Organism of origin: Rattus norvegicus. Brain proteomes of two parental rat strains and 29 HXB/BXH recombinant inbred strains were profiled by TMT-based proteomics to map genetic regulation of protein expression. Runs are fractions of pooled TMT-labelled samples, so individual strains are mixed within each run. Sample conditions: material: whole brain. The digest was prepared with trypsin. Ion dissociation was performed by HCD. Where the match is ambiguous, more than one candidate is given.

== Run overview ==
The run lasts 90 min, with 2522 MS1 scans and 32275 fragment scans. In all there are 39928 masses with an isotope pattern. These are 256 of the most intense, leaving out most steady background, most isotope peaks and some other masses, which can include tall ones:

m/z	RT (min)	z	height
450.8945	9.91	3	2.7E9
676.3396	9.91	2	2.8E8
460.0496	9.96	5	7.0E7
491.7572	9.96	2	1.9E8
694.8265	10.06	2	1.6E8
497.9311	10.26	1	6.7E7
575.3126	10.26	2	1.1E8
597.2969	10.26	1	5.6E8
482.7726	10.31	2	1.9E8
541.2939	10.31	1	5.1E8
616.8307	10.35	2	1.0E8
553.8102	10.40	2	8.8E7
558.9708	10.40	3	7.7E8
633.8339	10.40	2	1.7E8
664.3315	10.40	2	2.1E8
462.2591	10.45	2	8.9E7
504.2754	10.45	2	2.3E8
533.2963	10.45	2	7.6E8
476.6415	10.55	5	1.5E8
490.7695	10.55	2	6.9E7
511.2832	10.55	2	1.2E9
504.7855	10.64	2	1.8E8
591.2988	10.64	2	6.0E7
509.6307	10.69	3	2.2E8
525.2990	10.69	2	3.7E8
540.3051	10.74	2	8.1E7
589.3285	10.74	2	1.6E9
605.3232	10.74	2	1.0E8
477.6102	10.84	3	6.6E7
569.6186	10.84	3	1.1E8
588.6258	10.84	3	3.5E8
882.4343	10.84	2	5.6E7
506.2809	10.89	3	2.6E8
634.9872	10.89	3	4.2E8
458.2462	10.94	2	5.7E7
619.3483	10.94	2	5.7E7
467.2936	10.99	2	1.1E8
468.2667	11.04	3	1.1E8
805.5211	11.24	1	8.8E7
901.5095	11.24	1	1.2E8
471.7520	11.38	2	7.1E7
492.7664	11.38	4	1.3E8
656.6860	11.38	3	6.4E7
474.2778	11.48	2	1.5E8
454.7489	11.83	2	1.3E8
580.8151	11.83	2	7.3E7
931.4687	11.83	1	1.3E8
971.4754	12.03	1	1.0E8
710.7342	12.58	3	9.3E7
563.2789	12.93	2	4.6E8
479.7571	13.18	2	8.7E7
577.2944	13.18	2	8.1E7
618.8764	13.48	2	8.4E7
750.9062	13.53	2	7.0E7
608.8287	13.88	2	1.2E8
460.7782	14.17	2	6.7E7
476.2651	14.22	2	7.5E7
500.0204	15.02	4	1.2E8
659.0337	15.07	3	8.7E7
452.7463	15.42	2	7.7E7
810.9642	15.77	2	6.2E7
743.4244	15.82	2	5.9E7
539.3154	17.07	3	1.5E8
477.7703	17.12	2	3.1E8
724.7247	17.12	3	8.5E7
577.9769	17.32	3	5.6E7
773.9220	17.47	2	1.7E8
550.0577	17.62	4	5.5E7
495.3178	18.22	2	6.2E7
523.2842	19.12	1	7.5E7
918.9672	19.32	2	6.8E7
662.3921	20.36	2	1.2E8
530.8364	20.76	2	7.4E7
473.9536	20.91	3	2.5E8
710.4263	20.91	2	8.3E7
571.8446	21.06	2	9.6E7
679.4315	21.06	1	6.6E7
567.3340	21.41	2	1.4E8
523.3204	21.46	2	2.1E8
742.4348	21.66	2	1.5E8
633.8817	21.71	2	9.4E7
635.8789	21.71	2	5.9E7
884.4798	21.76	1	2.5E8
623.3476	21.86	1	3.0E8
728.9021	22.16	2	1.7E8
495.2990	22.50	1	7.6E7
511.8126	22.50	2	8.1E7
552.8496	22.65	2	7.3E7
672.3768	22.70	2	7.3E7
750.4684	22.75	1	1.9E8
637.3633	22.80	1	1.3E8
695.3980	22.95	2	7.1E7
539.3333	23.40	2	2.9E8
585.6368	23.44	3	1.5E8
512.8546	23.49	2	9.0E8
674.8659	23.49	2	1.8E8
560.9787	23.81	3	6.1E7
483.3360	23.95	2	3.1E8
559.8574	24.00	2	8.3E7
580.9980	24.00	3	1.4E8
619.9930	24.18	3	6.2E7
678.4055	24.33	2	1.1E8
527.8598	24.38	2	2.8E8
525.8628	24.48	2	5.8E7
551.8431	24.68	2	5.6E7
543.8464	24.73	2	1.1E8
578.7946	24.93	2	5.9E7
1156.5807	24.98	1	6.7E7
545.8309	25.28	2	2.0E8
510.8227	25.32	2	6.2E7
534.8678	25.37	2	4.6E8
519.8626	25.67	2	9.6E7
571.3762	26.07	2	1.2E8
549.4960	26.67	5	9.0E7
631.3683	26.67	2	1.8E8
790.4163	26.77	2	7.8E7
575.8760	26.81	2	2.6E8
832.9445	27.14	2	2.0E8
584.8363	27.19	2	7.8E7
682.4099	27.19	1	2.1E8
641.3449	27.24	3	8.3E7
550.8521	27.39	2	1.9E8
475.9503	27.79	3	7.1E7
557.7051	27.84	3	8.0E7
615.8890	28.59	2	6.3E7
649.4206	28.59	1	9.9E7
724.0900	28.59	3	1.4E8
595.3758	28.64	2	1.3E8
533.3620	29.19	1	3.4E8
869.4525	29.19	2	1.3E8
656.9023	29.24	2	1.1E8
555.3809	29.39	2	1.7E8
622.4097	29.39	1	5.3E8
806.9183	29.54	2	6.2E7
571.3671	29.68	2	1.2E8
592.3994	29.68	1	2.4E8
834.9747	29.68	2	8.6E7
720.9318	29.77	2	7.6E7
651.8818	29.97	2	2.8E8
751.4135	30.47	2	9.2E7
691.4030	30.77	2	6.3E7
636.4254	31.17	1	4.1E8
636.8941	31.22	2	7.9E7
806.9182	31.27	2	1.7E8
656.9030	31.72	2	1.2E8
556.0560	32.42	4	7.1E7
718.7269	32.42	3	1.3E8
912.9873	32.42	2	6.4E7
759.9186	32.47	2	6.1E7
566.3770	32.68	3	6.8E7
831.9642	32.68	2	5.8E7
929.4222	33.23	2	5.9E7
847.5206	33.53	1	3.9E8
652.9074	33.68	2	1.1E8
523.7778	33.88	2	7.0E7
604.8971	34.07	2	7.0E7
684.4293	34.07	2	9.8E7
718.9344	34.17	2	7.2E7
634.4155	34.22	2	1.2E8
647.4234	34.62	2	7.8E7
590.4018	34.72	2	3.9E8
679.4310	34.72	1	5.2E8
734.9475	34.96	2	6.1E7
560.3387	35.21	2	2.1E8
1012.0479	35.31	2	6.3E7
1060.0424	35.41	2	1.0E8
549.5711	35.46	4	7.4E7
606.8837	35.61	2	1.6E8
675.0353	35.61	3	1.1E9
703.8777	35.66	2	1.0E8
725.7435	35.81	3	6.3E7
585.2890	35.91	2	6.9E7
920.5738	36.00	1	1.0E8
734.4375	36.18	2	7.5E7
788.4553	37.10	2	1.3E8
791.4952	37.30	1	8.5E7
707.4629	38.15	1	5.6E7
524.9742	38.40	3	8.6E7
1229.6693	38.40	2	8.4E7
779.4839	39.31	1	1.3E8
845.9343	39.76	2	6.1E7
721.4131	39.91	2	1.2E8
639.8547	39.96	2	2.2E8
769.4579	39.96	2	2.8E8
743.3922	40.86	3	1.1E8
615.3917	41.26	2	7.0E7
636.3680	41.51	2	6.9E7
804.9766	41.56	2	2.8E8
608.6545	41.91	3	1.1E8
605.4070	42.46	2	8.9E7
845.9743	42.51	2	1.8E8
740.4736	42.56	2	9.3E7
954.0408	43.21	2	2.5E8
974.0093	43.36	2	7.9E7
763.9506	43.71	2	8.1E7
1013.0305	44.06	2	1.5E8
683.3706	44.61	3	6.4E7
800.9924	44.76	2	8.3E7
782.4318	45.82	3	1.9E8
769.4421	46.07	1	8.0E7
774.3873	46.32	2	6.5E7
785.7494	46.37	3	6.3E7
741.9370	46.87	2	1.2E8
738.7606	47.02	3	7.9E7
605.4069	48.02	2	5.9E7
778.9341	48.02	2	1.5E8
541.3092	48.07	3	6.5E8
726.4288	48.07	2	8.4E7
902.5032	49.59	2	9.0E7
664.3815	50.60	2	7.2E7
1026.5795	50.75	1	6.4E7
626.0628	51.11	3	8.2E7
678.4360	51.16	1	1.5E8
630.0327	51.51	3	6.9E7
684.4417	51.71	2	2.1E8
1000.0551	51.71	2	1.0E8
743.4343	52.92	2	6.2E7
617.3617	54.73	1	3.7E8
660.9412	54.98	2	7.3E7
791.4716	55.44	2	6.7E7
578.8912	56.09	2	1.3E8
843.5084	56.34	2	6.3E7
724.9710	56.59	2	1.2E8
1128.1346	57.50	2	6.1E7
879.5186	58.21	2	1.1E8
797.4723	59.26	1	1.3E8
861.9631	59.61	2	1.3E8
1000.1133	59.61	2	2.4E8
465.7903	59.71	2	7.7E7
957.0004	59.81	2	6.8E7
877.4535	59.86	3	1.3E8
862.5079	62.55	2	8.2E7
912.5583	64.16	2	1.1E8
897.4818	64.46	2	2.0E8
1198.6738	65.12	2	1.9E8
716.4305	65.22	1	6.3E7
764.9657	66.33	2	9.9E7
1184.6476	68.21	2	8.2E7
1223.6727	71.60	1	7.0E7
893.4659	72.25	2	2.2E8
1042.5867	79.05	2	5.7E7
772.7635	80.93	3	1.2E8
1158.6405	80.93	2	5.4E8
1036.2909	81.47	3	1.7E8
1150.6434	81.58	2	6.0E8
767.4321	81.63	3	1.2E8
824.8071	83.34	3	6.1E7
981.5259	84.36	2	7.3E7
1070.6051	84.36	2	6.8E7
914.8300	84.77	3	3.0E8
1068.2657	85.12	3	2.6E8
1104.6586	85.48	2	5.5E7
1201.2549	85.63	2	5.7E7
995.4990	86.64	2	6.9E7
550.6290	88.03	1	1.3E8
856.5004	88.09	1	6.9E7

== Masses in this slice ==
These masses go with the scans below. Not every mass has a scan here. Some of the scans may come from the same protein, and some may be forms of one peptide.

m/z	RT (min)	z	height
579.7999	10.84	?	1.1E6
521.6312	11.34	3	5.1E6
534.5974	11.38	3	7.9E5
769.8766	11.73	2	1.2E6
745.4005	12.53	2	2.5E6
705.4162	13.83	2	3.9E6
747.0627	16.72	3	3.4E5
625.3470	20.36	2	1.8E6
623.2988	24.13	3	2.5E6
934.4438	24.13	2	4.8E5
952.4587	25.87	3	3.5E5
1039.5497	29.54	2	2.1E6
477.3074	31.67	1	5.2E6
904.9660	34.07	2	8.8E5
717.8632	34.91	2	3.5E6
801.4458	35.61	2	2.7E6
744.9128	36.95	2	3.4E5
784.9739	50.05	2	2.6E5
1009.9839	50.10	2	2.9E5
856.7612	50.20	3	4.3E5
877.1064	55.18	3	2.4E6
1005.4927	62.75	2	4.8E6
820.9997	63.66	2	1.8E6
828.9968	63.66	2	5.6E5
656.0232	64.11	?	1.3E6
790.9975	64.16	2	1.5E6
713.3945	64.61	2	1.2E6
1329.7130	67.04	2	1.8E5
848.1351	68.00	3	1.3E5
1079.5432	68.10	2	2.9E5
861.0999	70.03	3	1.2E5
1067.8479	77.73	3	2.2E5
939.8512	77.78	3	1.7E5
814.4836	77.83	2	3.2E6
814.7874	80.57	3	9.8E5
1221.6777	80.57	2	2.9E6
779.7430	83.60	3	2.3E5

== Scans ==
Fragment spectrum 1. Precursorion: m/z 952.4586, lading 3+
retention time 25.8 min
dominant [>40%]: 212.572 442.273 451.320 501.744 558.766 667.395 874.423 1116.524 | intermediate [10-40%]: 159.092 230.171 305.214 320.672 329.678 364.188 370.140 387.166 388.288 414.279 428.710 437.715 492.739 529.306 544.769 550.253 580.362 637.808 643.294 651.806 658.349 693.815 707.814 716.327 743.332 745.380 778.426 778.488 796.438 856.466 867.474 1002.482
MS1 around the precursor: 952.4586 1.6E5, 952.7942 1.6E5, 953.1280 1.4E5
Interpreted peaks:
* 159.092 = immonium W
* 305.214 = cleaved tag
* 320.672 = b3-18(2+)
* 329.678 = b3(2+)
* 364.188 = b4-18(2+)
* 387.166 = WEA internal
* 414.279 = a1
* 428.710 = b5-18(2+)
* 437.715 = b5(2+)
* 442.273 = b1
* 451.320 = y1
* 492.739 = b6-18(2+)
* 501.744 = b6(2+)
* 529.306 = b2
* 550.253 = b7-17(2+)
* 558.766 = b7(2+)
* 580.362 = y2
* 643.294 = b8-17(2+)
* 651.806 = b8(2+)
* 658.349 = b3
* 667.395 = y3
* 707.814 = b9-17(2+)
* 716.327 = b9(2+)
* 743.332 = b10-17(2+)
* 745.380 = b4
* 778.426 = y4-18
* 796.438 = y4
* 867.474 = y5
* 874.423 = b5
* 1002.482 = b6
* 1116.524 = b7
Best match: [TMTpro]-HSESEQNWEAVDGSQAESEK[TMTpro]
How sure: 99%
Other possibilities: none in contention
Source protein: Cation-independent mannose-6-phosphate receptor (Igf2r, G3V824)

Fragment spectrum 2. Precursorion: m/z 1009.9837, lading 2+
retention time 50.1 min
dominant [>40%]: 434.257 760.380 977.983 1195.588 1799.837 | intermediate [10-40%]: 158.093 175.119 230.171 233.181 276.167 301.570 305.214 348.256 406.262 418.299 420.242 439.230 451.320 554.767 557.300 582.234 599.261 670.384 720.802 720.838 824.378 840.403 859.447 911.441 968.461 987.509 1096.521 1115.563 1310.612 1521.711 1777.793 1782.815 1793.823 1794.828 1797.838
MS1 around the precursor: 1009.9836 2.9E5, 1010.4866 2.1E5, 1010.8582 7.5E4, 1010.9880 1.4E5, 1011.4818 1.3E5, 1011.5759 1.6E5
Interpreted peaks:
* 158.093 = y1-17
* 175.119 = y1
* 276.167 = y2
* 305.214 = cleaved tag
* 406.262 = a1
* 434.257 = b1
* 439.230 = y3
* 582.234 = y4-17
* 599.261 = y4
* 760.380 = b4-64
* 824.378 = b4
* 840.403 = y6
* 859.447 = b5-64
* 911.441 = y7
* 968.461 = y8
* 977.983 = p-64(2+)
* 987.509 = b6-64
* 1096.521 = y9
* 1115.563 = b8-64
* 1195.588 = y10
* 1310.612 = y11
* 1521.711 = y13-64
Best match: [TMTpro]-EM[Oxidation]QDVQGALQC[Carbamidomethyl]YTR
How sure: 99%
Other possibilities: none in contention
Source protein: UDP-N-acetylglucosamine--peptide N-acetylglucosaminyltransferase 110 kDa subunit (Ogt, A6IQC5)

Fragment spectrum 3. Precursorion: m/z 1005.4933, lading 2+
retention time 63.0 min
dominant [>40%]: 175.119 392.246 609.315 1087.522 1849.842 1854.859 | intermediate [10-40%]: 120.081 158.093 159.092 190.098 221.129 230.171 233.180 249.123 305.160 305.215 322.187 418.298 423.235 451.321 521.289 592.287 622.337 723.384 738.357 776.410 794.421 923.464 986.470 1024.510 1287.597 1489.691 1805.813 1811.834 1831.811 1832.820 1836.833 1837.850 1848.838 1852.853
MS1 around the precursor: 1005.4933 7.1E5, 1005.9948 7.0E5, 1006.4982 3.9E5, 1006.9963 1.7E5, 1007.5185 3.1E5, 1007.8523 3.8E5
Interpreted peaks:
* 120.081 = immonium F
* 158.093 = y1-17
* 159.092 = immonium W
* 175.119 = y1
* 221.129 = TF-28 internal
* 249.123 = TF internal
* 305.160 = y2-17
* 305.215 = cleaved tag
* 322.187 = y2
* 392.246 = b1
* 423.235 = y3
* 521.289 = b2
* 592.287 = y4-17
* 609.315 = y4
* 622.337 = b3
* 723.384 = b4
* 738.357 = y5
* 776.410 = b5-18
* 794.421 = b5
* 923.464 = b6
* 986.470 = y7
* 1024.510 = b7
* 1087.522 = y8
* 1287.597 = y10
* 1489.691 = y12
Best match: [TMTpro]-SETTAETFTEWTFR
How sure: 99%
Other possibilities: none in contention
Source protein: Sodium channel regulatory subunit beta-1 (Scn1b, Q00954)

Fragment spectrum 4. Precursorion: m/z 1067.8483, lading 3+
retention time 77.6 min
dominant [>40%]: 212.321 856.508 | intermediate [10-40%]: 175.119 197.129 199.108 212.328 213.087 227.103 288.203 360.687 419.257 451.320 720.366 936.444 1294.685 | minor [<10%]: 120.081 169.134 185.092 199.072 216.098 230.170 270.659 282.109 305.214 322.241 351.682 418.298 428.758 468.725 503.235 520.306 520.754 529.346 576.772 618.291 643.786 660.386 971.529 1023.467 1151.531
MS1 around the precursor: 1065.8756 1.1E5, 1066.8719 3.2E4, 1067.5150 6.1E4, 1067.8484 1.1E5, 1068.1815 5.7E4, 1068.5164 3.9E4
Interpreted peaks:
* 120.081 = immonium F
* 175.119 = y1
* 288.203 = y2
* 305.214 = cleaved tag
* 419.257 = b1
* 428.758 = y7(2+)
* 529.346 = y4
* 660.386 = y5
* 720.366 = b4-64
* 856.508 = y7
* 936.444 = b6-64
* 971.529 = y8
* 1023.467 = b7-64
* 1151.531 = b8-64
* 1294.685 = y11
Best match: [TMTpro]-NMM[Oxidation]SSESQTSELDFPEPDPVMQLLR
How sure: 50%
Other possibilities: [TMTpro]-NM[Oxidation]MSSESQTSELDFPEPDPVMQLLR (confidence 40%)
The site of the modification is ambiguous.
Source protein: Coiled-coil domain containing 136 (Ccdc136, D4AAR7)

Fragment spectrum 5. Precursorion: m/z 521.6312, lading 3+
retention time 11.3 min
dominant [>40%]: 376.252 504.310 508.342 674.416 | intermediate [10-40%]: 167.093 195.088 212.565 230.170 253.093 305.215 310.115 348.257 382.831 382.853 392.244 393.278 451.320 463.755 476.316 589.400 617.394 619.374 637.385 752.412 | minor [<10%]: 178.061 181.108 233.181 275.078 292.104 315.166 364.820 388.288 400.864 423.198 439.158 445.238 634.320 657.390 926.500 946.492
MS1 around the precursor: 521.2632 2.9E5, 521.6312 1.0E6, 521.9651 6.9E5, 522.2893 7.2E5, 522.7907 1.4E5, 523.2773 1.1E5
Interpreted peaks:
* 167.093 = GH-28 internal
* 195.088 = GH internal
* 253.093 = HD internal
* 305.215 = cleaved tag
* 310.115 = GHD internal
* 348.257 = a1
* 376.252 = b1
* 423.198 = LGHD internal
* 439.158 = GHDE internal
* 445.238 = y5(2+)
* 451.320 = y1
* 463.755 = b6(2+)
* 476.316 = a2
* 504.310 = b2
* 508.342 = y2
* 589.400 = a3
* 617.394 = b3
* 619.374 = y3-18
* 637.385 = y3
* 657.390 = b4-17
* 674.416 = b4
* 752.412 = y4
* 926.500 = b6
* 946.492 = y6
Best match: [TMTpro]-AQLGHDEGK[TMTpro]
How sure: 99%
Other possibilities: none in contention
Source protein: Histidine--tRNA ligase, cytoplasmic (Hars1, Q4QQV4)

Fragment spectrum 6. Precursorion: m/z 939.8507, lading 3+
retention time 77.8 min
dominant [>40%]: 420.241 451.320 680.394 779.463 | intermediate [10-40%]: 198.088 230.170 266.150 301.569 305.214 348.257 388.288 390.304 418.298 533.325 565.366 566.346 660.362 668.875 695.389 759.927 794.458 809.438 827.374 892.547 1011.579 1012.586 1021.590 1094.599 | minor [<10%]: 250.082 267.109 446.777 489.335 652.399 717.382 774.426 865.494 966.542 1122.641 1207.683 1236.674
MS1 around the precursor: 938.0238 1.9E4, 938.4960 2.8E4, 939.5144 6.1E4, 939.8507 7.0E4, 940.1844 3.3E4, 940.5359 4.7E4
Interpreted peaks:
* 305.214 = cleaved tag
* 390.304 = a1
* 418.298 = b1
* 451.320 = y1
* 565.366 = b2
* 566.346 = y2
* 652.399 = a3
* 680.394 = b3
* 695.389 = y3
* 779.463 = b4
* 794.458 = y4
* 865.494 = y5
* 892.547 = b5
* 966.542 = y6
* 1021.590 = b6
* 1094.599 = y8
* 1122.641 = b7
* 1207.683 = y9
* 1236.674 = b8
Best match: [TMTpro]-IFDVIETNM[Oxidation]NLIGATAVEDK[TMTpro]
How sure: 90%
Other possibilities: none in contention
Source protein: Phospholipid-transporting ATPase (Atp11c, D3ZFC5)

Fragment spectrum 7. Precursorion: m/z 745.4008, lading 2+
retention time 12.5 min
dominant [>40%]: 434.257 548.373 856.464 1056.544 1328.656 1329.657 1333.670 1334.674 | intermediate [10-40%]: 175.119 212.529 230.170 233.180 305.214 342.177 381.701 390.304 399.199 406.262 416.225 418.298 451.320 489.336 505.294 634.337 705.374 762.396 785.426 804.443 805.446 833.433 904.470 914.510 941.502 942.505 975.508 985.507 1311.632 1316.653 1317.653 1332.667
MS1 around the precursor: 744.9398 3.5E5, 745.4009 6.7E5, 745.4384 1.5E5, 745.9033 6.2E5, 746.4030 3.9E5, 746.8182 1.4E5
Interpreted peaks:
* 175.119 = y1
* 305.214 = cleaved tag
* 342.177 = y3-17
* 399.199 = y4-17
* 406.262 = a1
* 416.225 = y4
* 434.257 = b1
* 505.294 = b2
* 634.337 = b3
* 705.374 = b4
* 762.396 = b5
* 785.426 = y9
* 833.433 = b6
* 856.464 = y10
* 904.470 = b7
* 975.508 = b8
* 985.507 = y11
* 1056.544 = y12
Best match: [TMTpro]-EAEAGAAAVGPSR
How sure: 99%
Other possibilities: none in contention
Source protein: Vacuolar protein sorting-associated protein 18 homolog (Vps18, F7F0E9)

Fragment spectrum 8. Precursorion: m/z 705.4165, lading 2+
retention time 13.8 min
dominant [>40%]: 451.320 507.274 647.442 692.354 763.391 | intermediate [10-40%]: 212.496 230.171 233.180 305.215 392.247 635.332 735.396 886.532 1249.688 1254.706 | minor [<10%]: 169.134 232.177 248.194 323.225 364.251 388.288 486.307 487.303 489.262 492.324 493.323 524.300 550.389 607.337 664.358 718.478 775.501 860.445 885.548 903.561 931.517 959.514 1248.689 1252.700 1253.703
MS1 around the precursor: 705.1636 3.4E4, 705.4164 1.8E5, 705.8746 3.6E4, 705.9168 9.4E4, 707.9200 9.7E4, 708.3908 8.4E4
Interpreted peaks:
* 305.215 = cleaved tag
* 364.251 = a1
* 392.247 = b1
* 451.320 = y1
* 489.262 = b2-18
* 507.274 = b2
* 550.389 = y2
* 607.337 = a3
* 635.332 = b3
* 647.442 = y3
* 664.358 = a4
* 692.354 = b4
* 718.478 = y4
* 735.396 = a5
* 763.391 = b5
* 775.501 = y5
* 860.445 = b6
* 886.532 = y6-17
* 903.561 = y6
* 931.517 = a7
* 959.514 = b7
Best match: [TMTpro]-SDQGAPVK[TMTpro]
How sure: 99%
Other possibilities: none in contention
Source protein: Myosin phosphatase Rho interacting protein (Mprip, A0A0G2JUR5)

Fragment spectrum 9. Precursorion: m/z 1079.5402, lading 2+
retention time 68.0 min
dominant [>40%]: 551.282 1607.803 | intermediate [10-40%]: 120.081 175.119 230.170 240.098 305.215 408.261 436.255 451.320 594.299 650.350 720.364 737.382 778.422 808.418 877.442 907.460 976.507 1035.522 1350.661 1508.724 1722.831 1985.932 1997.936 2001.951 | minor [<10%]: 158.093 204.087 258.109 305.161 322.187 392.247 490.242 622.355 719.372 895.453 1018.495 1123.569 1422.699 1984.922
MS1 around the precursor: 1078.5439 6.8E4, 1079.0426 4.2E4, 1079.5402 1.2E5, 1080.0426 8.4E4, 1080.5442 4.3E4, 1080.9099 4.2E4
Interpreted peaks:
* 120.081 = immonium F
* 158.093 = y1-17
* 175.119 = y1
* 240.098 = EQ-18 internal
* 258.109 = EQ internal
* 305.161 = y2-17
* 305.215 = cleaved tag
* 322.187 = y2
* 408.261 = a1
* 436.255 = b1
* 490.242 = y4-17
* 551.282 = b2
* 594.299 = y5
* 622.355 = a3
* 650.350 = b3
* 719.372 = b4-18
* 737.382 = b4
* 778.422 = y7
* 808.418 = b5
* 877.442 = b6-18
* 895.453 = b6
* 907.460 = y8
* 976.507 = b7-18
* 1018.495 = y9-17
* 1035.522 = y9
* 1123.569 = b8
* 1350.661 = y12
* 1508.724 = y14
* 1607.803 = y15
* 1722.831 = y16
Best match: [TMTpro]-MDVSASVEQEALSNAFR
How sure: 99%
Other possibilities: none in contention
Source protein: non-specific serine/threonine protein kinase (Ttbk1, A0A8I5ZQS3)

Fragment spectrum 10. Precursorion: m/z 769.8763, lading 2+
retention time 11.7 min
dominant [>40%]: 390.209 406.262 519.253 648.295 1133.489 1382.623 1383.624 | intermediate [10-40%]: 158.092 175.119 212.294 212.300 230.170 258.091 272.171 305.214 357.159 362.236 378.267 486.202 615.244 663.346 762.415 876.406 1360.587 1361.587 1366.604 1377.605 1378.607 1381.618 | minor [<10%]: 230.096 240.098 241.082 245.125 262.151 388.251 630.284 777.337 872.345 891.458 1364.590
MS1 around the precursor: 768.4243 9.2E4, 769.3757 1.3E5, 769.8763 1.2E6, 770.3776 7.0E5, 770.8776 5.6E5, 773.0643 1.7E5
Interpreted peaks:
* 158.092 = y1-17
* 175.119 = y1
* 230.096 = PC[Carbamidomethyl]-28 internal
* 245.125 = y2-17
* 258.091 = PC[Carbamidomethyl] internal
* 262.151 = y2
* 305.214 = cleaved tag
* 357.159 = PC[Carbamidomethyl]V internal
* 378.267 = a1
* 390.209 = y3
* 406.262 = b1
* 486.202 = PC[Carbamidomethyl]VE internal
* 519.253 = y4
* 615.244 = PC[Carbamidomethyl]VEE internal
* 630.284 = y5-18
* 648.295 = y5
* 663.346 = b3
* 762.415 = b4
* 777.337 = y6
* 876.406 = y7
* 891.458 = b5
* 1133.489 = y9
Best match: [TMTpro]-TPC[Carbamidomethyl]VEEEQSR
How sure: 99%
Other possibilities: none in contention
Source protein: non-specific serine/threonine protein kinase (Ttbk1, A0A8I5ZQS3)

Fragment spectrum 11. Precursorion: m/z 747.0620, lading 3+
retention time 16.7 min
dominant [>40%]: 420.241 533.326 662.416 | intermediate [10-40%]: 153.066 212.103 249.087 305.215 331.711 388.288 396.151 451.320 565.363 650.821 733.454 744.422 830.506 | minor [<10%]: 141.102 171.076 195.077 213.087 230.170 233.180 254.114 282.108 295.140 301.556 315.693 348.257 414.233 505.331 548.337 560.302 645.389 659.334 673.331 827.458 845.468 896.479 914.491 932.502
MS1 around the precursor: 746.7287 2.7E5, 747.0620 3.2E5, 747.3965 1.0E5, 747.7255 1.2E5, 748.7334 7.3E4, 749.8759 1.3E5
Interpreted peaks:
* 212.103 = PN internal
* 305.215 = cleaved tag
* 331.711 = y3(2+)
* 420.241 = b1
* 451.320 = y1
* 505.331 = a2
* 533.326 = b2
* 548.337 = y2-17
* 565.363 = y2
* 645.389 = y3-17
* 662.416 = y3
* 733.454 = y4
* 744.422 = b4
* 827.458 = b5-18
* 830.506 = y5
* 845.468 = b5
* 914.491 = b6-18
* 932.502 = b6
Best match: [TMTpro]-DIPNTSSM[Oxidation]ENPAPNK[TMTpro]
How sure: 90%
Other possibilities: none in contention
Source protein: Adhesion G protein-coupled receptor B3 (Adgrb3, D4A831)

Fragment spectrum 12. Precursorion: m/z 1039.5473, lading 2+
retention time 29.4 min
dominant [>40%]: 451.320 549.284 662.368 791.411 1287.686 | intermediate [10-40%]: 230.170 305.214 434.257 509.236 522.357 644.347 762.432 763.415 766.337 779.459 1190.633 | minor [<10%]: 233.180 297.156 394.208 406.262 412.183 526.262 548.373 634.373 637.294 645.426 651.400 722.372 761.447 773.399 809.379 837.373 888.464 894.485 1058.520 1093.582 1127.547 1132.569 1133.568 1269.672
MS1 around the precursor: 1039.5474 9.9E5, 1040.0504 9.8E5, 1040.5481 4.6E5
Interpreted peaks:
* 297.156 = PAQ internal
* 305.214 = cleaved tag
* 394.208 = PPAQ internal
* 406.262 = a1
* 412.183 = PAQD internal
* 434.257 = b1
* 451.320 = y1
* 509.236 = PPAQD internal
* 522.357 = y2
* 549.284 = b2
* 634.373 = a3
* 637.294 = PPAQDQ internal
* 644.347 = y9(2+)
* 651.400 = y3
* 662.368 = b3
* 761.447 = y4-18
* 762.432 = y4-17
* 763.415 = a4
* 773.399 = b4-18
* 779.459 = y4
* 791.411 = b4
* 888.464 = b5
* 894.485 = y5
* 1093.582 = y7
* 1190.633 = y8
* 1269.672 = y9-18
* 1287.686 = y9
Best match: [TMTpro]-EDLEPPAQDQEAK[TMTpro]
How sure: 99%
Other possibilities: none in contention
Source protein: Gamma-synuclein (Sncg, Q63544)

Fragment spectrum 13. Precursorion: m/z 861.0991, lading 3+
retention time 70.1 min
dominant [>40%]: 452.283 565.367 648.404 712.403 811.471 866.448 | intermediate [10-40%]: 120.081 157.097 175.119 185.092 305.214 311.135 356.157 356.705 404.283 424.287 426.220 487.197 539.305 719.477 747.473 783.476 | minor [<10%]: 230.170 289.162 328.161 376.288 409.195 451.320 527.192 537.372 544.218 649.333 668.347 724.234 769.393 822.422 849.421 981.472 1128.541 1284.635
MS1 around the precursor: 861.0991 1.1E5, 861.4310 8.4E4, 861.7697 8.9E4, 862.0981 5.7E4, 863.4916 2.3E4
Interpreted peaks:
* 120.081 = immonium F
* 157.097 = GV internal
* 175.119 = y1
* 185.092 = PS internal
* 289.162 = y2
* 305.214 = cleaved tag
* 356.157 = PSGN internal
* 409.195 = y3-17
* 424.287 = a1
* 426.220 = y3
* 452.283 = b1
* 487.197 = PSGNM internal
* 537.372 = a2
* 539.305 = y4
* 544.218 = PSGNMG internal
* 565.367 = b2
* 648.404 = b3-64
* 668.347 = y5
* 712.403 = b3
* 747.473 = b4-64
* 769.393 = y6
* 783.476 = a4
* 811.471 = b4
* 849.421 = y7-17
* 866.448 = y7
* 981.472 = y8
* 1128.541 = y9
* 1284.635 = y11
Best match: [TMTpro]-FIM[Oxidation]VPSGNMGVFDPTEIHNR
How sure: 99%
Other possibilities: none in contention
Source protein: Similar to Protein HSPC163 (Predicted), isoform CRA_b (RGD1559740_predicted, A6JGJ4)

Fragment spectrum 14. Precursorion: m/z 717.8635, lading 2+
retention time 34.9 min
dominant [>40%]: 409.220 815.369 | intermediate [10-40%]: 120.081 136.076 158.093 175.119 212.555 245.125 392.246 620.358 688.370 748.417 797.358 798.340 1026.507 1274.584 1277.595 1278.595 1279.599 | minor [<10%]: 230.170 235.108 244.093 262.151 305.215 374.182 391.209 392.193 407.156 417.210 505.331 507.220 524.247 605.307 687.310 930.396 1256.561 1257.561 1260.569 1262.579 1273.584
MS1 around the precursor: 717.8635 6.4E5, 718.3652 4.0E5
Interpreted peaks:
* 120.081 = immonium F
* 136.076 = immonium Y
* 158.093 = y1-17
* 175.119 = y1
* 235.108 = FS internal
* 244.093 = DQ internal
* 245.125 = y2-17
* 262.151 = y2
* 305.215 = cleaved tag
* 391.209 = y3-18
* 392.193 = y3-17
* 392.246 = b1
* 407.156 = DQY internal
* 409.220 = y3
* 505.331 = b2
* 507.220 = y4-17
* 524.247 = y4
* 620.358 = b3
* 687.310 = y5
* 748.417 = b4
* 797.358 = y6-18
* 798.340 = y6-17
* 815.369 = y6
* 930.396 = y7
* 1026.507 = b6
Best match: [TMTpro]-SLDQYDFSR
How sure: 99%
Other possibilities: none in contention
Source protein: Calmodulin regulated spectrin-associated protein family, member 3 (Camsap3, A0A8I6AHT4)

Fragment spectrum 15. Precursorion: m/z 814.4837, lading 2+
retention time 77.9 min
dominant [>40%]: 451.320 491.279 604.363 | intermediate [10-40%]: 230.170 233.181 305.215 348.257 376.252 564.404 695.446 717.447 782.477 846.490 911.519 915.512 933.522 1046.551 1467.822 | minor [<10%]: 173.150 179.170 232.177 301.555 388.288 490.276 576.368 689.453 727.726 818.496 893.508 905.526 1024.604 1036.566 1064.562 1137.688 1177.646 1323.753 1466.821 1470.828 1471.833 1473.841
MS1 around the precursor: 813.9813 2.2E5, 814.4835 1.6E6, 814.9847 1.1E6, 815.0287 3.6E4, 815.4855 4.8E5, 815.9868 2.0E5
Interpreted peaks:
* 305.215 = cleaved tag
* 348.257 = a1
* 376.252 = b1
* 451.320 = y1
* 491.279 = b2
* 576.368 = a3
* 604.363 = b3
* 689.453 = a4
* 717.447 = b4
* 782.477 = y4
* 818.496 = a5
* 846.490 = b5
* 893.508 = y5-18
* 911.519 = y5
* 1024.604 = y6
* 1137.688 = y7
* 1177.646 = b8
Best match: [TMTpro]-ADILEMTVK[TMTpro]
How sure: 99%
Other possibilities: none in contention
Source protein: Transcription factor HES-1 (Hes1, Q04666)

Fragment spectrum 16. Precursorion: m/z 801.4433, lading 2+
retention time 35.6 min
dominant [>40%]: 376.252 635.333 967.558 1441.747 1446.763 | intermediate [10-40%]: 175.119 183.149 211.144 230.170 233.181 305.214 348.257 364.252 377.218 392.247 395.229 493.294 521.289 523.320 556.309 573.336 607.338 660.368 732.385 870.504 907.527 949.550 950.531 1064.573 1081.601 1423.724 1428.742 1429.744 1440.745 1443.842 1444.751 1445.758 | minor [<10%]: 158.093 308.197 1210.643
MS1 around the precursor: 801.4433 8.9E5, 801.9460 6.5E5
Interpreted peaks:
* 158.093 = y1-17
* 175.119 = y1
* 183.149 = PL-28 internal
* 211.144 = PL internal
* 305.214 = cleaved tag
* 308.197 = PPL internal
* 364.252 = a1
* 392.247 = b1
* 395.229 = PPLS internal
* 493.294 = a2
* 521.289 = b2
* 556.309 = y5-17
* 573.336 = y5
* 607.338 = a3
* 635.333 = b3
* 660.368 = y6
* 732.385 = b4
* 870.504 = y8
* 949.550 = y9-18
* 950.531 = y9-17
* 967.558 = y9
* 1064.573 = y10-17
* 1081.601 = y10
* 1210.643 = y11
Best match: [TMTpro]-SENPPLSPLTSR
How sure: 99%
Other possibilities: none in contention
Source protein: GPRIN family member 3 (Gprin3, A0ABK0LZG4)

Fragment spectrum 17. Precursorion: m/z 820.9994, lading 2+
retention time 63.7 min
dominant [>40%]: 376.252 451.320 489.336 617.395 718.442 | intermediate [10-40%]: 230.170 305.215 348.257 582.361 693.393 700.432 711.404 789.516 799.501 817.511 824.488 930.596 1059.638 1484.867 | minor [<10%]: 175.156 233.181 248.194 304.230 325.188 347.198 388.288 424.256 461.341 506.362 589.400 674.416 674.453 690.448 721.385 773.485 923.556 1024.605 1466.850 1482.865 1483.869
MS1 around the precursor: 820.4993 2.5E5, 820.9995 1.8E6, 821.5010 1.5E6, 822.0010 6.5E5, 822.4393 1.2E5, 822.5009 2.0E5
Interpreted peaks:
* 305.215 = cleaved tag
* 348.257 = a1
* 376.252 = b1
* 451.320 = y1
* 461.341 = a2
* 489.336 = b2
* 582.361 = y2
* 589.400 = a3
* 617.395 = b3
* 690.448 = a4
* 693.393 = y3-18
* 700.432 = b4-18
* 711.404 = y3
* 718.442 = b4
* 789.516 = a5
* 799.501 = b5-18
* 817.511 = b5
* 824.488 = y4
* 923.556 = y5
* 930.596 = b6
* 1024.605 = y6
* 1059.638 = b7
Best match: [TMTpro]-ALQTVIEMK[TMTpro]
How sure: 99%
Other possibilities: none in contention
Source protein: ELKS/RAB6-interacting/CAST family member 2 (Erc2, A0A8I6AK27) (or a close relative)

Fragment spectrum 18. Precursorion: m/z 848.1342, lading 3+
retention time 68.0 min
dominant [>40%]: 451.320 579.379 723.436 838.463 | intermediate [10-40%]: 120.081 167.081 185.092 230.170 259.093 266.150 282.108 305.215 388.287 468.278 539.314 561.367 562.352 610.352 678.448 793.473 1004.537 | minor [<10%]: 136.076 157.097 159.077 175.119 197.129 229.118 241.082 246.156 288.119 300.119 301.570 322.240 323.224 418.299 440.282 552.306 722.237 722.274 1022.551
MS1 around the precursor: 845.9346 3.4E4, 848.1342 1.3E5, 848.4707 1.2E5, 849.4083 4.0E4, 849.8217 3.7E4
Interpreted peaks:
* 136.076 = immonium Y
* 157.097 = PS-28 internal
* 159.077 = SA internal
* 167.081 = PS-18 internal
* 185.092 = PS internal
* 229.118 = ID internal
* 241.082 = EE-18 internal
* 259.093 = EE internal
* 282.108 = DPS-18 internal
* 288.119 = SAE internal
* 300.119 = DPS internal
* 305.215 = cleaved tag
* 440.282 = a1
* 451.320 = y1
* 468.278 = b1
* 539.314 = b2
* 561.367 = y2-18
* 562.352 = y2-17
* 579.379 = y2
* 610.352 = b3
* 678.448 = y3
* 723.436 = b4
* 793.473 = y4
* 838.463 = b5
* 1004.537 = b7-18
* 1022.551 = b7
Best match: [TMTpro]-YAAIDPSVVSAEELDVQK[TMTpro]
How sure: 99%
Other possibilities: none in contention
Source protein: Maspardin (Spg21, Q5XIC4)

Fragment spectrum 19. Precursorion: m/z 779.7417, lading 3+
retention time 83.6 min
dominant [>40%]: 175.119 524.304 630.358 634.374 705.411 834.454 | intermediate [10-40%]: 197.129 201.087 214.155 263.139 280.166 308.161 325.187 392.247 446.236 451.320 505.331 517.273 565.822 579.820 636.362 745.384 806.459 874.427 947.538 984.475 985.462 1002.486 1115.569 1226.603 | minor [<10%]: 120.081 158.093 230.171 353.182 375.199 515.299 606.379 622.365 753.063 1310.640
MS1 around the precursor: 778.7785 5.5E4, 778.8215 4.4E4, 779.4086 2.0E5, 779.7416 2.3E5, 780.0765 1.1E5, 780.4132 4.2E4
Interpreted peaks:
* 158.093 = y1-17
* 175.119 = y1
* 201.087 = EA internal
* 375.199 = y3
* 392.247 = b1
* 446.236 = y4
* 505.331 = b2
* 517.273 = y5
* 606.379 = a3
* 630.358 = y6
* 634.374 = b3
* 705.411 = b4
* 745.384 = y7
* 806.459 = a5
* 834.454 = b5
* 874.427 = y8
* 947.538 = b6
* 984.475 = y9-18
* 985.462 = y9-17
* 1002.486 = y9
* 1115.569 = y10
* 1226.603 = y11-17
Best match: [TMTpro]-SLEAELM[Oxidation]QLQEDLAAAER
How sure: 90%
Other possibilities: none in contention
Source protein: Myosin heavy chain 11 (Myh11, A0A8I5ZNN9)

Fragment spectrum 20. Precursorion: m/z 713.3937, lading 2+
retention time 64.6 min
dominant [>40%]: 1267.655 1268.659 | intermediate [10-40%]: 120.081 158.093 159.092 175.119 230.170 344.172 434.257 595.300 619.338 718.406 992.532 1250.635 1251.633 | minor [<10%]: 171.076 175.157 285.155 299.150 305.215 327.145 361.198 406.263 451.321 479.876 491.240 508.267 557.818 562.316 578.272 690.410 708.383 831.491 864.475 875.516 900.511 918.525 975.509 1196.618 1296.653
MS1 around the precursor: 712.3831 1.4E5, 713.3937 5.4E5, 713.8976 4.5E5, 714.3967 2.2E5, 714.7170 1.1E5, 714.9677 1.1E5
Interpreted peaks:
* 120.081 = immonium F
* 158.093 = y1-17
* 159.092 = immonium W
* 175.119 = y1
* 285.155 = QGV internal
* 305.215 = cleaved tag
* 344.172 = y2-17
* 361.198 = y2
* 406.263 = a1
* 434.257 = b1
* 491.240 = y3-17
* 508.267 = y3
* 562.316 = b2
* 578.272 = y4-17
* 595.300 = y4
* 619.338 = b3
* 690.410 = a4
* 708.383 = y5
* 718.406 = b4
* 831.491 = b5
* 864.475 = y7
* 900.511 = b6-18
* 918.525 = b6
* 975.509 = y8-17
* 992.532 = y8
Best match: [TMTpro]-EQGVLSFWR
How sure: 99%
Other possibilities: none in contention
Source protein: ADP/ATP translocase 2 (Slc25a5, Q09073)

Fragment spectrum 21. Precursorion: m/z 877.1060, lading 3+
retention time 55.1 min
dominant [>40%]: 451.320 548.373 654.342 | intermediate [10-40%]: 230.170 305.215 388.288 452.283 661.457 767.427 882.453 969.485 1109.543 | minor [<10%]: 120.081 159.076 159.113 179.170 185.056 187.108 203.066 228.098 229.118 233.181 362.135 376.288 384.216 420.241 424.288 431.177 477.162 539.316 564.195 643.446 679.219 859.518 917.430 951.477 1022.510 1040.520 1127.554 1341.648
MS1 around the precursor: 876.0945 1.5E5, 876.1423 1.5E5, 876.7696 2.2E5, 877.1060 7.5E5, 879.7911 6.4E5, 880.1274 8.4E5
Interpreted peaks:
* 120.081 = immonium F
* 159.076 = SA internal
* 159.113 = SV-28 internal
* 185.056 = SD-18 internal
* 187.108 = SV internal
* 203.066 = SD internal
* 229.118 = DL internal
* 305.215 = cleaved tag
* 424.288 = a1
* 431.177 = SDLD internal
* 451.320 = y1
* 452.283 = b1
* 539.316 = b2
* 548.373 = y2
* 643.446 = y3-18
* 654.342 = b3
* 661.457 = y3
* 767.427 = b4
* 882.453 = b5
* 951.477 = b6-18
* 969.485 = b6
* 1022.510 = b7-18
* 1040.520 = b7
* 1109.543 = b8-18
* 1127.554 = b8
* 1341.648 = b10
Best match: [TMTpro]-FSDLDSASVDSDM[Oxidation]YDLPK[TMTpro]
How sure: 90%
Other possibilities: none in contention
Source protein: Emerin (Emd, Q63190)

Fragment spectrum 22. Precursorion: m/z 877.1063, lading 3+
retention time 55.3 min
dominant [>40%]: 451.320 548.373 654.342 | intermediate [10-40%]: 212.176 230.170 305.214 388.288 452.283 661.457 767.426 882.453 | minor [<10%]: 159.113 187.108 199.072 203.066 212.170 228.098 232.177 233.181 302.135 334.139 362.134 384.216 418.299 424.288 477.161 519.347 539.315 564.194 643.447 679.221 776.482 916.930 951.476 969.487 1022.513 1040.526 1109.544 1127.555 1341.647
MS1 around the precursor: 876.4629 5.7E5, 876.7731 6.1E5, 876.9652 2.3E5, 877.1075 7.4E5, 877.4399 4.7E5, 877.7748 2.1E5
Same precursor as scan 21 and at about the same time. The peaks in common include that scan's b5, b6, b7, b8, b10, y1, y2 and y3.
Interpreted peaks:
* 159.113 = SV-28 internal
* 187.108 = SV internal
* 203.066 = SD internal
* 302.135 = SVD internal
* 305.214 = cleaved tag
* 424.288 = a1
* 451.320 = y1
* 452.283 = b1
* 539.315 = b2
* 548.373 = y2
* 643.447 = y3-18
* 654.342 = b3
* 661.457 = y3
* 767.426 = b4
* 776.482 = y4
* 882.453 = b5
* 951.476 = b6-18
* 969.487 = b6
* 1022.513 = b7-18
* 1040.526 = b7
* 1109.544 = b8-18
* 1127.555 = b8
* 1341.647 = b10
Best match: [TMTpro]-FSDLDSASVDSDM[Oxidation]YDLPK[TMTpro]
How sure: 90%
Other possibilities: none in contention
Source protein: Emerin (Emd, Q63190)

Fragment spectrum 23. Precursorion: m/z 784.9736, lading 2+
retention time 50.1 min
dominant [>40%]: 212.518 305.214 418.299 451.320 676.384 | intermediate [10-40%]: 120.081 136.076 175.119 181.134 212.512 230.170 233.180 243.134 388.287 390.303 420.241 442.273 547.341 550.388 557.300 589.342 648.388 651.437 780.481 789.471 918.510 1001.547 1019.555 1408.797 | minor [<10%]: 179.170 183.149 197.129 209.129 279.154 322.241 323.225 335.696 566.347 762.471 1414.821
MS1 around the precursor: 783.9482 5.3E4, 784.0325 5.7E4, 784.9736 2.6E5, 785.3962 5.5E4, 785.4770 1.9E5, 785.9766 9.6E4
Interpreted peaks:
* 243.134 = EI internal
* 305.214 = cleaved tag
* 390.303 = a1
* 418.299 = b1
* 451.320 = y1
* 547.341 = b2
* 550.388 = y2
* 648.388 = a3
* 651.437 = y3
* 676.384 = b3
* 762.471 = y4-18
* 780.481 = y4
* 789.471 = b4
* 918.510 = b5
* 1001.547 = b6-18
* 1019.555 = b6
Best match: [TMTpro]-LEEIETVK[TMTpro]
How sure: 99%
Other possibilities: none in contention
Source protein: NFX1-type zinc finger-containing protein 1 (Znfx1, Q7TP99)

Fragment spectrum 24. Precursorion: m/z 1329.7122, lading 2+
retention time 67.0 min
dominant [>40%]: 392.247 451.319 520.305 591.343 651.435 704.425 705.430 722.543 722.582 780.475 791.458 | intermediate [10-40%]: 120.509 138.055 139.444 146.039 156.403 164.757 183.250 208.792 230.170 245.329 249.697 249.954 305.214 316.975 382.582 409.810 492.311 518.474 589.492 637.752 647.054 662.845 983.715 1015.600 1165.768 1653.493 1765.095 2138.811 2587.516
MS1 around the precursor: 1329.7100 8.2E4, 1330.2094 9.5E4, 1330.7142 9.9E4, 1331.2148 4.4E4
Interpreted peaks:
* 305.214 = cleaved tag
* 392.247 = b1
* 451.319 = y1
* 492.311 = a2
* 520.305 = b2
* 591.343 = b3
* 651.435 = y3
* 704.425 = b4
* 780.475 = y4
* 791.458 = b5
Best match: [TMTpro]-SQALSPEASVDEGGVFESLK[TMTpro]
How sure: 90%
Other possibilities: none in contention
Source protein: Uncharacterized protein RGD1560195_predicted (RGD1560195_predicted, A6J1L8)

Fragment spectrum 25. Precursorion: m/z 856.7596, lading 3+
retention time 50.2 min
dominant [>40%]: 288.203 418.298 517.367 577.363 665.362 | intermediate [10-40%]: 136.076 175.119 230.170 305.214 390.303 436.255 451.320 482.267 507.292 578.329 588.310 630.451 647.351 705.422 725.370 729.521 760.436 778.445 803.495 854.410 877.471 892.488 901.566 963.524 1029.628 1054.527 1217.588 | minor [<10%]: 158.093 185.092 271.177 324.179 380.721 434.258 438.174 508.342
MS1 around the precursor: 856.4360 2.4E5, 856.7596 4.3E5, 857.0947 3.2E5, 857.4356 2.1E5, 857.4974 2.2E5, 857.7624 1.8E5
Interpreted peaks:
* 136.076 = immonium Y
* 158.093 = y1-17
* 175.119 = y1
* 271.177 = y2-17
* 288.203 = y2
* 305.214 = cleaved tag
* 436.255 = b1
* 438.174 = HAND internal
* 507.292 = b2
* 578.329 = b3
* 588.310 = y5
* 647.351 = b4-18
* 665.362 = b4
* 725.370 = y6
* 760.436 = b5-18
* 778.445 = b5
* 854.410 = y7
* 892.488 = b6
* 963.524 = b7
* 1054.527 = y9
* 1217.588 = y10
Best match: [TMTpro]-MAASLNAGETTYSLEHANDLR
How sure: 99%
Other possibilities: none in contention
Source protein: Rabenosyn, RAB effector (Rbsn, D3ZL11)

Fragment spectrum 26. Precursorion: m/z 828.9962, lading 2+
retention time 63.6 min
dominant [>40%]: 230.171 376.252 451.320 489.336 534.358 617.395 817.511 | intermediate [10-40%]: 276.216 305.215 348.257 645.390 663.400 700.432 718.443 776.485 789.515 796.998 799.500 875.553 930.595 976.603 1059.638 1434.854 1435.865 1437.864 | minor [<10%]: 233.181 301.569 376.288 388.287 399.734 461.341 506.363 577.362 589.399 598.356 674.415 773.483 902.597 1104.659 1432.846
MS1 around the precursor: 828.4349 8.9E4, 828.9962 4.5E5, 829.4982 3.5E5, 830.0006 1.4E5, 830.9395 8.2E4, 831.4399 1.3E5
Against scan 17, this peptide measures about 15.99 Da heavier. The peaks in common include that scan's b1, b2, b3, b4, b5, b6, b7 and y1. Moved by the same mass: that scan's y2 to 598.356.
Interpreted peaks:
* 305.215 = cleaved tag
* 348.257 = a1
* 376.252 = b1
* 451.320 = y1
* 461.341 = a2
* 489.336 = b2
* 534.358 = y2-64
* 589.399 = a3
* 598.356 = y2
* 617.395 = b3
* 663.400 = y3-64
* 700.432 = b4-18
* 718.443 = b4
* 776.485 = y4-64
* 789.515 = a5
* 796.998 = p-64(2+)
* 799.500 = b5-18
* 817.511 = b5
* 875.553 = y5-64
* 902.597 = a6
* 930.595 = b6
* 976.603 = y6-64
* 1059.638 = b7
* 1104.659 = y7-64
Best match: [TMTpro]-ALQTVIEM[Oxidation]K[TMTpro]
How sure: 99%
Other possibilities: none in contention
Source protein: ELKS/RAB6-interacting/CAST family member 2 (Erc2, A0A8I6AK27) (or a close relative)

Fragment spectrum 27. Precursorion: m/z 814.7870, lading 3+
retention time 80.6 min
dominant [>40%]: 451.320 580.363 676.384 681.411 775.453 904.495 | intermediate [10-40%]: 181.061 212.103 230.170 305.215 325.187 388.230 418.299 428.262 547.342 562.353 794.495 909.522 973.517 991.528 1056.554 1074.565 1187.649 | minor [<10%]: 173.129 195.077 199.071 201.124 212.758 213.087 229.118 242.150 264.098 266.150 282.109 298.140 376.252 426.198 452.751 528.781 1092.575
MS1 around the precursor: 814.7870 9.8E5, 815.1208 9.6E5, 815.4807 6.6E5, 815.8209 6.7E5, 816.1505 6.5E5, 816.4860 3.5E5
Interpreted peaks:
* 173.129 = TV-28 internal
* 201.124 = TV internal
* 229.118 = EV internal
* 242.150 = LQ internal
* 305.215 = cleaved tag
* 418.299 = b1
* 451.320 = y1
* 547.342 = b2
* 562.353 = y2-18
* 580.363 = y2
* 676.384 = b3
* 681.411 = y3
* 775.453 = b4
* 794.495 = y4
* 904.495 = b5
* 909.522 = y5
* 973.517 = b6-18
* 991.528 = b6
* 1074.565 = b7-18
* 1092.575 = b7
* 1187.649 = b8-18
Best match: [TMTpro]-LEEVESTLQTVDLTEK[TMTpro]
How sure: 99%
Other possibilities: none in contention
Source protein: Breast carcinoma-amplified sequence 1 homolog (Bcas1, Q3ZB98)

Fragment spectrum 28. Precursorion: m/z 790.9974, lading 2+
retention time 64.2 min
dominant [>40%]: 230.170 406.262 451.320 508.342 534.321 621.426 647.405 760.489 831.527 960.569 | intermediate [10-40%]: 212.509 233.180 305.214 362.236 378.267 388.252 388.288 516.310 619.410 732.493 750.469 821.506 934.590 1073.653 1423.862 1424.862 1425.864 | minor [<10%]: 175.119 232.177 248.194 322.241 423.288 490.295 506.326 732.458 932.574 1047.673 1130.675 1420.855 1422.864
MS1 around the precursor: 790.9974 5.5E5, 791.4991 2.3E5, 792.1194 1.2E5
Interpreted peaks:
* 305.214 = cleaved tag
* 378.267 = a1
* 406.262 = b1
* 451.320 = y1
* 506.326 = a2
* 508.342 = y2
* 516.310 = b2-18
* 534.321 = b2
* 619.410 = a3
* 621.426 = y3
* 647.405 = b3
* 732.458 = y4-18
* 732.493 = a4
* 750.469 = y4
* 760.489 = b4
* 821.506 = y5
* 831.527 = b5
* 932.574 = a6
* 934.590 = y6
* 960.569 = b6
* 1047.673 = y7
* 1073.653 = b7
* 1130.675 = b8
Best match: [TMTpro]-TQLLAELGK[TMTpro]
How sure: 99%
Other possibilities: none in contention
Source protein: Spectrin alpha chain, erythrocytic 1 (Spta1, D4A678)

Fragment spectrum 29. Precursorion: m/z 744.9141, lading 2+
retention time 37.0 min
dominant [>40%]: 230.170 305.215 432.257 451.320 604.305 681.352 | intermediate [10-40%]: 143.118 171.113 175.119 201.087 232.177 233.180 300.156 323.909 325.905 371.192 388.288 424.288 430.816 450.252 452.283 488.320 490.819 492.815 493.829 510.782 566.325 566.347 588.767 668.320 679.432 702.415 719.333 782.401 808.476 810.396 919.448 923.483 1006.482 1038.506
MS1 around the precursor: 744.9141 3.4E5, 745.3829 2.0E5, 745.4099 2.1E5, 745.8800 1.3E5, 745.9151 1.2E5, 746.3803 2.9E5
Interpreted peaks:
* 305.215 = cleaved tag
* 424.288 = a1
* 451.320 = y1
* 452.283 = b1
* 566.325 = b2
* 566.347 = y2
* 679.432 = y3
* 681.352 = b3
* 782.401 = a4
* 808.476 = y4
* 810.396 = b4
* 923.483 = b5
* 1038.506 = b6
Best match: [TMTpro]-FNDEIDK[TMTpro]
How sure: 99%
Other possibilities: none in contention
Source protein: Dual 3',5'-cyclic-AMP and -GMP phosphodiesterase 11A (Pde11a, Q8VID6)

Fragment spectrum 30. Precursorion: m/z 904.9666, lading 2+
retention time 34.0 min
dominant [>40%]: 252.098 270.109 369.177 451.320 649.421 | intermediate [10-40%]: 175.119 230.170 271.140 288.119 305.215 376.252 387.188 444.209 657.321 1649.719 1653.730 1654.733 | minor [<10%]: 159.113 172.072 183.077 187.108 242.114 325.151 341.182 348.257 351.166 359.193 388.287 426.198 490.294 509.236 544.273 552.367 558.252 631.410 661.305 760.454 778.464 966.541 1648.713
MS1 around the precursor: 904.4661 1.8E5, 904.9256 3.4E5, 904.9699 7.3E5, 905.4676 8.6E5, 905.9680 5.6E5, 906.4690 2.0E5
Interpreted peaks:
* 159.113 = SV-28 internal
* 172.072 = GN internal
* 183.077 = b2-18
* 187.108 = SV internal
* 270.109 = b3-18
* 271.140 = VGN internal
* 288.119 = b3
* 305.215 = cleaved tag
* 359.193 = a4
* 369.177 = b4-18
* 387.188 = b4
* 426.198 = b5-18
* 444.209 = b5
* 451.320 = y1
* 552.367 = y2
* 558.252 = b6
* 631.410 = y3-18
* 649.421 = y3
* 657.321 = b7
* 760.454 = y4-18
* 778.464 = y4
* 966.541 = y6
Best match: [Acetyl]-ASSVGNVADSTEPTK[TMTpro]
How sure: 99%
Other possibilities: none in contention
Source protein: UDP-N-acetylglucosamine--peptide N-acetylglucosaminyltransferase 110 kDa subunit (Ogt, A6IQC5)

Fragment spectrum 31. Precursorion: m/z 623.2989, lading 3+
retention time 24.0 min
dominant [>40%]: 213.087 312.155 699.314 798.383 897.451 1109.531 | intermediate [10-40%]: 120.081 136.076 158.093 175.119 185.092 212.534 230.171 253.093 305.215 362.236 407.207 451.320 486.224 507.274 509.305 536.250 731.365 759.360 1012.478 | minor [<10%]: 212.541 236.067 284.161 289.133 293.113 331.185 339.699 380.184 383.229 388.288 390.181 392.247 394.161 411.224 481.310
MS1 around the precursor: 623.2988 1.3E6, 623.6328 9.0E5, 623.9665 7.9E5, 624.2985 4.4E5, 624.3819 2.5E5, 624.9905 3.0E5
Interpreted peaks:
* 136.076 = immonium Y
* 158.093 = y1-17
* 175.119 = y1
* 185.092 = PD-28 internal
* 213.087 = PD internal
* 253.093 = DH internal
* 289.133 = y2-17
* 293.113 = YE internal
* 305.215 = cleaved tag
* 312.155 = PDV internal
* 380.184 = b4(2+)
* 390.181 = y3-17
* 392.247 = b1
* 394.161 = YET internal
* 407.207 = y3
* 411.224 = PDVV internal
* 486.224 = b6(2+)
* 507.274 = b2
* 536.250 = y4
* 699.314 = y5
* 731.365 = a4
* 759.360 = b4
* 798.383 = y6
* 897.451 = y7
* 1012.478 = y8
* 1109.531 = y9
Best match: [TMTpro]-SDDHPDVVYETMR
How sure: 99%
Other possibilities: none in contention
Source protein: Adaptor protein, phosphotyrosine interacting with PH domain and leucine zipper 1 (Appl1, A0ABK0M7T7)

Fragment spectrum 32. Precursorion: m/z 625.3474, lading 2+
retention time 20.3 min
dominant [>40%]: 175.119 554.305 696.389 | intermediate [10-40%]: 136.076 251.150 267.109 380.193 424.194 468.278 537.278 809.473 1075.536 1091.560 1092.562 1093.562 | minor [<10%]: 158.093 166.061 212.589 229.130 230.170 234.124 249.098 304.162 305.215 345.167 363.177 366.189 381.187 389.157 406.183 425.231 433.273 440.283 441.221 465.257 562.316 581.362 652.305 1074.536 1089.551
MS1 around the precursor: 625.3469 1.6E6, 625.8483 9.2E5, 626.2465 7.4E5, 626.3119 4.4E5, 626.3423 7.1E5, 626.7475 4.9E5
Interpreted peaks:
* 136.076 = immonium Y
* 158.093 = y1-17
* 175.119 = y1
* 249.098 = HE-18 internal
* 251.150 = IH internal
* 267.109 = HE internal
* 304.162 = y2
* 305.215 = cleaved tag
* 380.193 = IHE internal
* 424.194 = y3-17
* 440.283 = a1
* 441.221 = y3
* 468.278 = b1
* 537.278 = y4-17
* 554.305 = y4
* 581.362 = b2
* 652.305 = y5-17
* 696.389 = b3
* 809.473 = b4
Best match: [TMTpro]-YLDIHER
How sure: 98%
Other possibilities: none in contention
Source protein: Mitochondrial import inner membrane translocase subunit Tim10 (Timm10, P62074)

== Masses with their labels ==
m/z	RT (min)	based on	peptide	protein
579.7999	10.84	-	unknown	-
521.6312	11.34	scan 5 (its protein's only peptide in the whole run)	[TMTpro]-AQLGHDEGK[TMTpro]	Hars1 (rests on one peptide)
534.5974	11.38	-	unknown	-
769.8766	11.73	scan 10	[TMTpro]-TPC[Carbamidomethyl]VEEEQSR	Ttbk1
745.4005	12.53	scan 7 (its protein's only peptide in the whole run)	[TMTpro]-EAEAGAAAVGPSR	Vps18 (rests on one peptide)
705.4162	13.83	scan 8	[TMTpro]-SDQGAPVK[TMTpro]	Mprip
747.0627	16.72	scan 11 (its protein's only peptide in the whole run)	[TMTpro]-DIPNTSSM[Oxidation]ENPAPNK[TMTpro]	Adgrb3 (rests on one peptide)
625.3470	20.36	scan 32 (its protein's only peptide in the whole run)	[TMTpro]-YLDIHER	Timm10 (rests on one peptide)
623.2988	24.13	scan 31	[TMTpro]-SDDHPDVVYETMR	Appl1
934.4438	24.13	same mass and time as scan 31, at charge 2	[TMTpro]-SDDHPDVVYETMR	Appl1
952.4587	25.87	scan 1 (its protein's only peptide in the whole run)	[TMTpro]-HSESEQNWEAVDGSQAESEK[TMTpro]	Igf2r (rests on one peptide)
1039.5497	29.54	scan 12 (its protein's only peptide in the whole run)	[TMTpro]-EDLEPPAQDQEAK[TMTpro]	Sncg (rests on one peptide)
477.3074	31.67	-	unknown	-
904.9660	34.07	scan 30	[Acetyl]-ASSVGNVADSTEPTK[TMTpro]	Ogt
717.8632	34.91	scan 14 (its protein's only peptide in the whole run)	[TMTpro]-SLDQYDFSR	Camsap3 (rests on one peptide)
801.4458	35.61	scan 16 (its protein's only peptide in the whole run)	[TMTpro]-SENPPLSPLTSR	Gprin3 (rests on one peptide)
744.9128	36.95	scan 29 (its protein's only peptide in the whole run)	[TMTpro]-FNDEIDK[TMTpro]	Pde11a (rests on one peptide)
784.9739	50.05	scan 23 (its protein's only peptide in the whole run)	[TMTpro]-LEEIETVK[TMTpro]	Znfx1 (rests on one peptide)
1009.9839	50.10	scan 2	[TMTpro]-EM[Oxidation]QDVQGALQC[Carbamidomethyl]YTR	Ogt
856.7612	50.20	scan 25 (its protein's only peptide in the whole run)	[TMTpro]-MAASLNAGETTYSLEHANDLR	Rbsn (rests on one peptide)
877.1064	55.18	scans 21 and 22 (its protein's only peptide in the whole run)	[TMTpro]-FSDLDSASVDSDM[Oxidation]YDLPK[TMTpro]	Emd (rests on one peptide)
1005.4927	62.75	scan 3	[TMTpro]-SETTAETFTEWTFR	Scn1b
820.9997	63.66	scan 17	[TMTpro]-ALQTVIEMK[TMTpro]	Erc2 (or a close relative)
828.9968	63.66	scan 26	[TMTpro]-ALQTVIEM[Oxidation]K[TMTpro]	Erc2 (or a close relative)
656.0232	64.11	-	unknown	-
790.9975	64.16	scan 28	[TMTpro]-TQLLAELGK[TMTpro]	Spta1
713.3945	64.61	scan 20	[TMTpro]-EQGVLSFWR	Slc25a5
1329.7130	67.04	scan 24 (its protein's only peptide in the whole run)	[TMTpro]-SQALSPEASVDEGGVFESLK[TMTpro]	Uncharacterized protein RGD1560195_predicted (A6J1L8) (rests on one peptide)
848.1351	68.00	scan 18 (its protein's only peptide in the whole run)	[TMTpro]-YAAIDPSVVSAEELDVQK[TMTpro]	Spg21 (rests on one peptide)
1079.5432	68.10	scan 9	[TMTpro]-MDVSASVEQEALSNAFR	Ttbk1
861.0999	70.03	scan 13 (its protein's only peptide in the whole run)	[TMTpro]-FIM[Oxidation]VPSGNMGVFDPTEIHNR	Similar to Protein HSPC163 (Predicted), isoform CRA_b (A6JGJ4) (rests on one peptide)
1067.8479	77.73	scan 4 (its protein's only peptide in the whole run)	[TMTpro]-NMM[Oxidation]SSESQTSELDFPEPDPVMQLLR (site uncertain)	Ccdc136 (rests on one peptide)
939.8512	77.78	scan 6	[TMTpro]-IFDVIETNM[Oxidation]NLIGATAVEDK[TMTpro]	Atp11c
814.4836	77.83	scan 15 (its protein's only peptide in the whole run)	[TMTpro]-ADILEMTVK[TMTpro]	Hes1 (rests on one peptide)
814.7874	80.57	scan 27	[TMTpro]-LEEVESTLQTVDLTEK[TMTpro]	Bcas1
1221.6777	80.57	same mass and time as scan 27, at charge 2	[TMTpro]-LEEVESTLQTVDLTEK[TMTpro]	Bcas1
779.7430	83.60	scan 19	[TMTpro]-SLEAELM[Oxidation]QLQEDLAAAER	Myh11

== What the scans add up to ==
- Scans 2 and 30: 2 peptides of UDP-N-acetylglucosamine--peptide N-acetylglucosaminyltransferase 110 kDa subunit (Ogt, A6IQC5). These scans cover residues 2-16 and 407-420 of its 1046 residues.
- Scans 9 and 10: 2 peptides of non-specific serine/threonine protein kinase (Ttbk1, A0A8I5ZQS3). These scans cover residues 417-426 and 513-529 of its 1400 residues.